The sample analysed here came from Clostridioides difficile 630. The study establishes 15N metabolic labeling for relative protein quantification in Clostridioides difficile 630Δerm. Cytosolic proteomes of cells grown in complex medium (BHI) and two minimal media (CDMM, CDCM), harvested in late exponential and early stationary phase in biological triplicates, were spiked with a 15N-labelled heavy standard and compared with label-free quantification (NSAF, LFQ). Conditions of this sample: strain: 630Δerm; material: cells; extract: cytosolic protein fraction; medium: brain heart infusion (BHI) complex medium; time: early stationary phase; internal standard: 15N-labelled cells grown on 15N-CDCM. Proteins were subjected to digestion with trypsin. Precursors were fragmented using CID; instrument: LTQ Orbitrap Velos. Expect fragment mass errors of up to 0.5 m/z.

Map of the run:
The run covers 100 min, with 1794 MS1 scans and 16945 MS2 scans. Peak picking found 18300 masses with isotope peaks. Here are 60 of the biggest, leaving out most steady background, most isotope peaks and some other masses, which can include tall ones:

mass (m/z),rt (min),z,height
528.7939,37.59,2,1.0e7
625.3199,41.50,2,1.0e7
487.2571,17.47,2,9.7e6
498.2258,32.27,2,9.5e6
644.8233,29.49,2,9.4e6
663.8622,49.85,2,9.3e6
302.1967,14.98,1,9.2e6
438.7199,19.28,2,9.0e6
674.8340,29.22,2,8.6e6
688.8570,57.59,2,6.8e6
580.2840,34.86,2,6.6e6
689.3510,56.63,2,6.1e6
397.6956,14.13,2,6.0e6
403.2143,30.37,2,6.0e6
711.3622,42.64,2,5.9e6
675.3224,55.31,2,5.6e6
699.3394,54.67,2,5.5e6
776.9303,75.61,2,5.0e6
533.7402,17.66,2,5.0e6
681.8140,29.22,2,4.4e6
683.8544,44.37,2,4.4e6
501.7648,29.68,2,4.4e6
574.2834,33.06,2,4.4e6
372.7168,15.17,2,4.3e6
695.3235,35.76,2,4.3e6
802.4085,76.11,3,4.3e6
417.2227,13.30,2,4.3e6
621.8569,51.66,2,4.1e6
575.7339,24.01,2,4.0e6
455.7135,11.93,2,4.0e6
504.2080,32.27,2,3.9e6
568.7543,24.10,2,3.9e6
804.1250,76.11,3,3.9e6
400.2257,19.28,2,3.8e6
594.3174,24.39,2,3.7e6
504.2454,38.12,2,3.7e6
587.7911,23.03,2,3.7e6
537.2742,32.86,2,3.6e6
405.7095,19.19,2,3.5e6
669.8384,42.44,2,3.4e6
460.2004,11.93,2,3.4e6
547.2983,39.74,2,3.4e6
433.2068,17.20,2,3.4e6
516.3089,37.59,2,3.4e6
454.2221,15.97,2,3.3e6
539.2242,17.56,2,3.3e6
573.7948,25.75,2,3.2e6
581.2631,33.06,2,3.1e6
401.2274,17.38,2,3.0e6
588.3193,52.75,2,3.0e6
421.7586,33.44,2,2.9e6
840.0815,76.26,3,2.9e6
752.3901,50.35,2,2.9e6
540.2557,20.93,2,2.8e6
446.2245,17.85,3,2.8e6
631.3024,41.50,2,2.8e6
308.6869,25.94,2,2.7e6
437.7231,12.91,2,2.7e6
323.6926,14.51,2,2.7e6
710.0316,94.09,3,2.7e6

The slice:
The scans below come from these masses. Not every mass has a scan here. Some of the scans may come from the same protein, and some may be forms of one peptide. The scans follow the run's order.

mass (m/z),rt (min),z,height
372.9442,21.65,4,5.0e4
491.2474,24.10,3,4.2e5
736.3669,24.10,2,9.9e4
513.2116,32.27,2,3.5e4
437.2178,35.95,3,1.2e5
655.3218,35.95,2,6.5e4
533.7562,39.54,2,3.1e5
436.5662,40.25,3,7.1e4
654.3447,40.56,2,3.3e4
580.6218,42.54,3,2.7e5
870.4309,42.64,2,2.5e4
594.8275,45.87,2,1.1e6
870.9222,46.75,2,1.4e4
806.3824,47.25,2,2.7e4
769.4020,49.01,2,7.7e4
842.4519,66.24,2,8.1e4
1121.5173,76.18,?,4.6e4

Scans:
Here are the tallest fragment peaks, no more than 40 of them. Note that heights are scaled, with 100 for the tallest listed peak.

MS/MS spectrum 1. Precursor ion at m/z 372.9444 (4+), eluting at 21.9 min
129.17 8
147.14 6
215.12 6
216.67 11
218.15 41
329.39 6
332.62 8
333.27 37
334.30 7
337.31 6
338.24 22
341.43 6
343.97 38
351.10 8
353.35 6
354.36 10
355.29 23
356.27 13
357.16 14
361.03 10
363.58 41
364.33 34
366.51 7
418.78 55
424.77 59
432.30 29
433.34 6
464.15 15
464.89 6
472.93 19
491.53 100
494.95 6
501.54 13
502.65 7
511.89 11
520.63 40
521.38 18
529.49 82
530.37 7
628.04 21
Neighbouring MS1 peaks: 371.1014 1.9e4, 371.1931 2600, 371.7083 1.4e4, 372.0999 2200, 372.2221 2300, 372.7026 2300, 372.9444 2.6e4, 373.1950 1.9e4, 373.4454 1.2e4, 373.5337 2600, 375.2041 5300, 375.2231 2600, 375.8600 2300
Fragment ions: 147.14 [y1 +K]; 218.15 [y2 +A]; 333.27 [y3 +D]; 432.30 [y4 +V]; 216.67 [y4++]; 494.95 [y9++]; 501.54 [b4]; 343.97 [b6++ +GK]; 472.93 [b8++ +EE]; 529.49 [b9++ +I]; 424.77 [b11+++ +VD]; 129.17 [y1-H2O or b2++]; 433.34 [y4 13C]
Suggested sequence: QKEDGKEEIVDAK
Conf.: confident
From: Heat shock protein 90 (Heat shock protein HtpG)(High temperature protein G) (htpG, Q18D10)

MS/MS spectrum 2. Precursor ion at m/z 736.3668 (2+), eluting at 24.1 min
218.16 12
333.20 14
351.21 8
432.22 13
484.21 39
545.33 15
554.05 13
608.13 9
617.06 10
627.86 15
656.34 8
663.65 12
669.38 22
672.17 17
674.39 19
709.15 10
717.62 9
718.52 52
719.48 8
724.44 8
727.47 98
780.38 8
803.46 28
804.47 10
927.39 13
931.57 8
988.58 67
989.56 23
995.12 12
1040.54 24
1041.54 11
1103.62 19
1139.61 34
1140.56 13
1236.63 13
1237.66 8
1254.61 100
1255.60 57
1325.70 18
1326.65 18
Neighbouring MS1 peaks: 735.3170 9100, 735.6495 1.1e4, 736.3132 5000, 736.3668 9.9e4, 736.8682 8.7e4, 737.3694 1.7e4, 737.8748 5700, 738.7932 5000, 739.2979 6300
Against scan 1, the neutral mass is about 17.03 Da lighter. Shared peaks include that scan's y2, y3 and y4. Shifted by that mass: that scan's b4 to 484.21.
Fragment ions: 218.16 [y2 +AK]; 333.20 [y3 +D]; 432.22 [y4 +V]; 545.33 [y5 +I]; 674.39 [y6 +E]; 803.46 [y7 +E]; 931.57 [y8 +K]; 988.58 [y9 +G]; 1103.62 [y10 +D]; 617.06 [y11++ +E]; 484.21 [b4]; 669.38 [b6 +GK]; 927.39 [b8 +EE]; 1040.54 [b9 +I]; 1139.61 [b10 +V]; 1254.61 [b11 +D]; 627.86 [b11++]; 1325.70 [b12 +A]; 656.34 [y6-H2O]; 351.21 [b3-H2O]; 780.38 [b7-H2O]; 1236.63 [b11-H2O]; 727.47 [precursor-H2O++]; 804.47 [y7 13C]; 989.56 [y9 13C]; 1041.54 [b9 13C]; 1140.56 [b10 13C]; 1237.66 [b11-H2O 13C]; 1255.60 [b11 13C]; 1326.65 [b12 13C]
Suggested sequence: [Gln->pyro-Glu]-QKEDGKEEIVDAK
Conf.: confident
From: Heat shock protein 90 (Heat shock protein HtpG)(High temperature protein G) (htpG, Q18D10)

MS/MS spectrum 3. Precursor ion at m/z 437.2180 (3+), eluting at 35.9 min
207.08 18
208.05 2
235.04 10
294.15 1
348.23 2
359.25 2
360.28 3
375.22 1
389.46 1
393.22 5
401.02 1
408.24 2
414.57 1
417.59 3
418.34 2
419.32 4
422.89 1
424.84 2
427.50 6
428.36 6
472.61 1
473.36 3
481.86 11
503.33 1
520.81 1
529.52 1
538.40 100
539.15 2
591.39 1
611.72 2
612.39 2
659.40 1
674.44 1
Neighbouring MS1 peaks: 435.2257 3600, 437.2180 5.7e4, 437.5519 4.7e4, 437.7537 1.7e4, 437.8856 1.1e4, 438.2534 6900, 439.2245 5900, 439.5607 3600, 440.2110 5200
Fragment ions: 360.28 [y6++]; 417.59 [y7++ +N[Deamidated]]; 481.86 [y8++ +Q]; 538.40 [y9++ +L]; 611.72 [y10++ +F]; 235.04 [b2 +SF]; 207.08 [a2]
Suggested sequence: SFLQN[Deamidated]DRDVSK
Conf.: fairly confident
Lower-ranked matches: SFLQ[Deamidated]NDRDVSK, doubtful
From: Heat shock protein 90 (Heat shock protein HtpG)(High temperature protein G) (htpG, Q18D10)

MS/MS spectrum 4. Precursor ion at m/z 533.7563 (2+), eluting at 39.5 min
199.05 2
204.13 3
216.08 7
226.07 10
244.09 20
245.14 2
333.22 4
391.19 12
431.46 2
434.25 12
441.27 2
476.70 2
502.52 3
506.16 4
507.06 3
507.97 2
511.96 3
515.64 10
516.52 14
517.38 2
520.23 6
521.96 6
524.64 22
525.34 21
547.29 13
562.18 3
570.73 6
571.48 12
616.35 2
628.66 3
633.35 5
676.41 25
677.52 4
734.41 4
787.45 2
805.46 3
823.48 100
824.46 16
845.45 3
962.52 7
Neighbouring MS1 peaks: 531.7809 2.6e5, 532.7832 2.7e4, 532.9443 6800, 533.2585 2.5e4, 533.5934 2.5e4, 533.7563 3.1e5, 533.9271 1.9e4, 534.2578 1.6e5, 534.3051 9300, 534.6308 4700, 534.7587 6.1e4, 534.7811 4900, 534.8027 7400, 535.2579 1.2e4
Fragment ions: 204.13 [y2 +GK]; 333.22 [y3 +E]; 434.25 [y4 +T]; 547.29 [y5 +L]; 676.41 [y6 +E]; 823.48 [y7 +F]; 476.70 [y8++ +E]; 244.09 [b2 +NE]; 391.19 [b3 +F]; 520.23 [b4 +E]; 633.35 [b5 +L]; 734.41 [b6 +T]; 805.46 [y7-H2O]; 226.07 [b2-H2O]; 616.35 [b5-NH3]; 845.45 [b7-H2O]; 216.08 [a2]; 524.64 [precursor-H2O++]; 677.52 [y6 13C]; 824.46 [y7 13C]
Suggested sequence: NEFELTEGK
Conf.: confident
From: Heat shock protein 90 (Heat shock protein HtpG)(High temperature protein G) (htpG, Q18D10)

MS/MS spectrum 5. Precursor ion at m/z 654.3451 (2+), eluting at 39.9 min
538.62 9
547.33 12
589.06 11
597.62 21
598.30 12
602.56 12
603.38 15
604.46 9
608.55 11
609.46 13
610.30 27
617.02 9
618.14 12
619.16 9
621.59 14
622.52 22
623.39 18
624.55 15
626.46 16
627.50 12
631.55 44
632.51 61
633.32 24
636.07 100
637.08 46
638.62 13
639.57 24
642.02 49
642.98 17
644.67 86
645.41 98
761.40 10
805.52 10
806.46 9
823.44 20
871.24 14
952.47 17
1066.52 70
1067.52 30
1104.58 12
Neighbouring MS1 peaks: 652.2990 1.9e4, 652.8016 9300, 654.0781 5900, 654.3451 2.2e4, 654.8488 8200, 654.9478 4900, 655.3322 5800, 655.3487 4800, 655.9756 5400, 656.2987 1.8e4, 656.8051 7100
Relative to scan 4, the neutral mass is about 241.18 Da heavier. Recurring here: that scan's y5 and y7. Moved by the same mass: that scan's b3 to 632.51 (b5 here), b4 to 761.40 (b6 here).
Fragment ions: 547.33 [y5]; 823.44 [y7 +FE]; 952.47 [y8 +E]; 1066.52 [y9 +N]; 632.51 [b5]; 761.40 [b6 +E]; 1104.58 [b9 +LTE]; 645.41 [precursor-H2O++]; 633.32 [b5 13C]; 1067.52 [y9 13C]
Suggested sequence: LKNEFELTEGK
Conf.: confident
From: Heat shock protein 90 (Heat shock protein HtpG)(High temperature protein G) (htpG, Q18D10)

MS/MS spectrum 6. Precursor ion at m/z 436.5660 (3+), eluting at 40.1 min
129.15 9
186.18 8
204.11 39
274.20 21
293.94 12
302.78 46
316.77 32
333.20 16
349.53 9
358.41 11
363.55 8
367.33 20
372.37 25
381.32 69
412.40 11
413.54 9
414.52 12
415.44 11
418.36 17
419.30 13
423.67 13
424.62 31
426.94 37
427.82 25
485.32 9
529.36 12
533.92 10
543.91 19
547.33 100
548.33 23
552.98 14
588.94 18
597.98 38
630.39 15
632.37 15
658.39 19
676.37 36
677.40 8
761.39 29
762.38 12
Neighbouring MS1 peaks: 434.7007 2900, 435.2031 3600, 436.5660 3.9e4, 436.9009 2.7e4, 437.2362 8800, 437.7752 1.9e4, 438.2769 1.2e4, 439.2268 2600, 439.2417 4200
Same neutral mass as scan 5, at another charge and at about the same time. The peaks in common include scan 5's b5, b6 and y5.
Fragment ions: 204.11 [y2 +GK]; 333.20 [y3 +E]; 547.33 [y5 +LT]; 274.20 [y5++]; 676.37 [y6 +E]; 412.40 [y7++ +F]; 533.92 [y9++ +NE]; 597.98 [y10++ +K]; 485.32 [b4]; 632.37 [b5 +F]; 316.77 [b5++]; 761.39 [b6 +E]; 381.32 [b6++]; 552.98 [b9++ +LTE]; 129.15 [y1-H2O]; 186.18 [y2-H2O]; 529.36 [y5-H2O]; 658.39 [y6-H2O]; 588.94 [y10-H2O++]; 372.37 [b6-H2O++]; 543.91 [b9-H2O++]; 548.33 [y5 13C]; 677.40 [y6 13C]; 762.38 [b6 13C]
Suggested sequence: LKNEFELTEGK
Conf.: confident
From: Heat shock protein 90 (Heat shock protein HtpG)(High temperature protein G) (htpG, Q18D10)

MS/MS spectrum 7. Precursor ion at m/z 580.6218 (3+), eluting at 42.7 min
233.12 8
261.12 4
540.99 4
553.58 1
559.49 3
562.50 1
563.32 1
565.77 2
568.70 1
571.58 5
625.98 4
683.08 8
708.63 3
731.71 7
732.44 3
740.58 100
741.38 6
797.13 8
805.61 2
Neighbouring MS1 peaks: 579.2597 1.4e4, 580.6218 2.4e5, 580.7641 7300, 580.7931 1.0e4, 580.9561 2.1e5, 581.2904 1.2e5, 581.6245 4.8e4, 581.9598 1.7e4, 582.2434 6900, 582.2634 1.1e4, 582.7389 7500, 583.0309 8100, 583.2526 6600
Fragment ions: 540.99 [y9++]; 625.98 [y11++ +GI]; 683.08 [y12++ +N]; 740.58 [y13++ +D]; 797.13 [y14++ +I]; 261.12 [b2 +FI]; 233.12 [a2]
Suggested sequence: FIDNGIGM[Oxidation]TEEEIKK
Conf.: fairly confident
From: Heat shock protein 90 (Heat shock protein HtpG)(High temperature protein G) (htpG, Q18D10)

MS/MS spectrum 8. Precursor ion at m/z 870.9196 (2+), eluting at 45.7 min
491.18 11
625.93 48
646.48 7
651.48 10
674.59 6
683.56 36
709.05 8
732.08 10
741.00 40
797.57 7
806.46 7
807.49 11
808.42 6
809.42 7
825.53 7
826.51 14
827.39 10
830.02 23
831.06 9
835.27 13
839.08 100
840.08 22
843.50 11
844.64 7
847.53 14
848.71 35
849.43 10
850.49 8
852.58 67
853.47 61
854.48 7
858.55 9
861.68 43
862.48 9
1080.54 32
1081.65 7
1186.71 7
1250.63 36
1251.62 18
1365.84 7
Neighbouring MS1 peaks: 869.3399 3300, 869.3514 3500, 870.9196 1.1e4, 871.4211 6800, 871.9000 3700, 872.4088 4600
Compared with scan 7, the neutral mass is about 0.98 Da heavier. The peaks in common include scan 7's y11++, y12++, y13++ and y14++.
Fragment ions: 646.48 [y5]; 1080.54 [y9]; 1250.63 [y11 +GI]; 625.93 [y11++]; 1365.84 [y12 +N[Deamidated]]; 683.56 [y12++]; 741.00 [y13++ +D]; 797.57 [y14++ +I]; 491.18 [b4]; 858.55 [y7-H2O]; 732.08 [y13-H2O++]; 847.53 [b8-H2O]; 861.68 [precursor-H2O++]; 1081.65 [y9 13C]; 1251.62 [y11 13C]
Suggested sequence: FIDN[Deamidated]GIGM[Oxidation]TEEEIKK
Conf.: fairly confident
From: Heat shock protein 90 (Heat shock protein HtpG)(High temperature protein G) (htpG, Q18D10)

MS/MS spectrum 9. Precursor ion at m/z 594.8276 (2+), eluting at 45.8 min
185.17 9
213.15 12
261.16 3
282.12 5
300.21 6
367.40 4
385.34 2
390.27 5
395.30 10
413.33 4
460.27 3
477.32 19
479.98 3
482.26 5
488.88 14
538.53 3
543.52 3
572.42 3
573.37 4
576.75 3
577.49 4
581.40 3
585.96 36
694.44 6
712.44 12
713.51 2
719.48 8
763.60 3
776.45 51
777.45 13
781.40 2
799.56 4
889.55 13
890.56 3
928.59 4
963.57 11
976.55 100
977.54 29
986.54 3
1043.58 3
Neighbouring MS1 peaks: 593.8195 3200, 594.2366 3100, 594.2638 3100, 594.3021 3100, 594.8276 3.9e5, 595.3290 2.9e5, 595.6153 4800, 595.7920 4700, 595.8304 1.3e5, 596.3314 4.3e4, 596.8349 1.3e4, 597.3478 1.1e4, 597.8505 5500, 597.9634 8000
Fragment ions: 261.16 [y2 +NK]; 390.27 [y3 +E]; 477.32 [y4 +S]; 719.48 [y6 +EI]; 776.45 [y7 +G]; 889.55 [y8 +L]; 976.55 [y9 +S]; 488.88 [y9++]; 538.53 [y10++ +V]; 213.15 [b2 +LV]; 300.21 [b3 +S]; 413.33 [b4 +L]; 712.44 [b7 +GEI]; 799.56 [b8 +S]; 928.59 [b9 +E]; 460.27 [y4-NH3]; 572.42 [y5-H2O]; 573.37 [y5-NH3]; 282.12 [b3-H2O]; 395.30 [b4-H2O]; 581.40 [b6-H2O]; 694.44 [b7-H2O]; 185.17 [a2]; 385.34 [a4]; 585.96 [precursor-H2O++]; 713.51 [b7 13C]; 777.45 [y7 13C]; 890.56 [y8 13C]; 977.54 [y9 13C]
Suggested sequence: LVSLGEISENK
Conf.: confident
From: Heat shock protein 90 (Heat shock protein HtpG)(High temperature protein G) (htpG, Q18D10)

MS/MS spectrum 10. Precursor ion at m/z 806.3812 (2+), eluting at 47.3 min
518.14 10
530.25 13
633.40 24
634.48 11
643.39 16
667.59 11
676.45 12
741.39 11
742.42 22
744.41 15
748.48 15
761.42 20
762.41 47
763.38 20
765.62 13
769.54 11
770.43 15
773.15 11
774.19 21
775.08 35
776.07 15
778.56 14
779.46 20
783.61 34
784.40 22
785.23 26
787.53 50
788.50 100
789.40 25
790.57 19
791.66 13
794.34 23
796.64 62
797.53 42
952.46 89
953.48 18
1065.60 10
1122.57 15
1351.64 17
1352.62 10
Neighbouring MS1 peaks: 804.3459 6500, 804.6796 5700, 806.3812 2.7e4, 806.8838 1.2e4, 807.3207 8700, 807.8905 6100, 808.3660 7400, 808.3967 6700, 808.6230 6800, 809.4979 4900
Fragment ions: 518.14 [y4]; 748.48 [y6 +TE]; 952.46 [y8 +GM[Oxidation]]; 1065.60 [y9 +I]; 1122.57 [y10 +G]; 1351.64 [y12 +DN]; 676.45 [y12++]; 530.25 [b5-NH3]; 643.39 [b6-NH3]; 953.48 [y8 13C]
Suggested sequence: FIDNGIGM[Oxidation]TEEEIK
Conf.: confident
From: Heat shock protein 90 (Heat shock protein HtpG)(High temperature protein G) (htpG, Q18D10)

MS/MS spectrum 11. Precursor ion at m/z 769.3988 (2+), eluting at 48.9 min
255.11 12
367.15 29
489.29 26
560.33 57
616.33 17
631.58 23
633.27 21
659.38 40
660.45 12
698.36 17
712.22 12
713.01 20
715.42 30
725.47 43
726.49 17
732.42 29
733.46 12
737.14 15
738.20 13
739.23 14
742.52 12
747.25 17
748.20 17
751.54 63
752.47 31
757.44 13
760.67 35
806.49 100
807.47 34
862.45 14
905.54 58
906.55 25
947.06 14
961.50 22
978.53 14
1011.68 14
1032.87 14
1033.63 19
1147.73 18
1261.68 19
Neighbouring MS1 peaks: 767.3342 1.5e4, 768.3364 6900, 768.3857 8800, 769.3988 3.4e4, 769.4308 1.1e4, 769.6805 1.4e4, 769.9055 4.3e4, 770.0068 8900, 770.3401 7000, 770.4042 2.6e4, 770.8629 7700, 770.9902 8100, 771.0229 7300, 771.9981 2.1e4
Fragment ions: 489.29 [y4]; 560.33 [y5 +A]; 659.38 [y6 +V]; 806.49 [y7 +F]; 905.54 [y8 +V]; 1033.63 [y9 +Q]; 1147.73 [y10 +N]; 1261.68 [y11 +N]; 631.58 [y11++]; 713.01 [y12++ +Y]; 633.27 [b5]; 732.42 [b6 +V]; 978.53 [b8 +FV]; 616.33 [b5-NH3]; 862.45 [b7-NH3]; 961.50 [b8-NH3]; 760.67 [precursor-H2O++]; 660.45 [y6 13C]; 733.46 [b6 13C]; 807.47 [y7 13C]; 906.55 [y8 13C]
Suggested sequence: LYNNQVFVADNIK
Conf.: fairly confident
From: Heat shock protein 90 (Heat shock protein HtpG)(High temperature protein G) (htpG, Q18D10)

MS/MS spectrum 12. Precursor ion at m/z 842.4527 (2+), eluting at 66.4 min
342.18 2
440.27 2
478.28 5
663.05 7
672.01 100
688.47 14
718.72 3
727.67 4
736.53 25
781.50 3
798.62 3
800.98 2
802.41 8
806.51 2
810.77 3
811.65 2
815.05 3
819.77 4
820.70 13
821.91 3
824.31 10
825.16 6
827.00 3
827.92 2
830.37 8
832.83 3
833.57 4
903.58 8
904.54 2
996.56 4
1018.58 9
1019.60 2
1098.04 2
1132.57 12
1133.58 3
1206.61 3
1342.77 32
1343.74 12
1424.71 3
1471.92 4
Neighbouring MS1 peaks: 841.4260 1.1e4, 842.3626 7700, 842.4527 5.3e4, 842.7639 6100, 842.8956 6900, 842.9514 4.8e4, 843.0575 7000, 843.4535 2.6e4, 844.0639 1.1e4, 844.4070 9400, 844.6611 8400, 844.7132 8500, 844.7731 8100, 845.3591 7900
Fragment ions: 478.28 [y3 +W[Dioxidation]LK]; 688.47 [y5 +PL]; 802.41 [y6 +N]; 903.58 [y7 +T]; 1018.58 [y8 +D]; 1132.57 [y9 +N]; 1342.77 [y11 +PL]; 672.01 [y11++]; 1471.92 [y12 +E]; 736.53 [y12++]; 342.18 [b3 +VIE]; 781.50 [b7]; 996.56 [b9 +TN]; 1206.61 [b11 +PL]; 1424.71 [b12 +W[Dioxidation]]; 663.05 [y11-H2O++]; 833.57 [precursor-H2O++]; 904.54 [y7 13C]; 1019.60 [y8 13C]; 1133.58 [y9 13C]; 1343.74 [y11 13C]
Suggested sequence: VIEPLNDTNPLW[Dioxidation]LK
Conf.: fairly confident
From: Heat shock protein 90 (Heat shock protein HtpG)(High temperature protein G) (htpG, Q18D10)

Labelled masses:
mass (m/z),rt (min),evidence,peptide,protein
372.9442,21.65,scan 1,QKEDGKEEIVDAK,htpG
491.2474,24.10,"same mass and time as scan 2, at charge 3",[Gln->pyro-Glu]-QKEDGKEEIVDAK,htpG
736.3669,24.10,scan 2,[Gln->pyro-Glu]-QKEDGKEEIVDAK,htpG
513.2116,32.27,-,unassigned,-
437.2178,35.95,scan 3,SFLQN[Deamidated]DRDVSK (site uncertain),htpG
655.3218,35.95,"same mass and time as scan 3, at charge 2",SFLQN[Deamidated]DRDVSK (site uncertain),htpG
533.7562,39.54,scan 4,NEFELTEGK,htpG
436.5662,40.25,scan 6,LKNEFELTEGK,htpG
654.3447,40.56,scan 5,LKNEFELTEGK,htpG
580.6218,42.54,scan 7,FIDNGIGM[Oxidation]TEEEIKK,htpG
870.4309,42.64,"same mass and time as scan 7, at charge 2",FIDNGIGM[Oxidation]TEEEIKK,htpG
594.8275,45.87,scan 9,LVSLGEISENK,htpG
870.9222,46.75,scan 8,FIDN[Deamidated]GIGM[Oxidation]TEEEIKK,htpG
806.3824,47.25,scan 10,FIDNGIGM[Oxidation]TEEEIK,htpG
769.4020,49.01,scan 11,LYNNQVFVADNIK,htpG
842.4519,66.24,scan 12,VIEPLNDTNPLW[Dioxidation]LK,htpG
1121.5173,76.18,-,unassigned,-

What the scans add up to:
- Scans 1, 2, 3, 4, 5, 6, 7, 8, 9, 10, 11 and 12: 9 peptides of Heat shock protein 90 (Heat shock protein HtpG)(High temperature protein G) (htpG, Q18D10). These scans cover residues 48-58, 77-91, 229-255, 302-312, 315-327 and 353-363 of its 645 residues.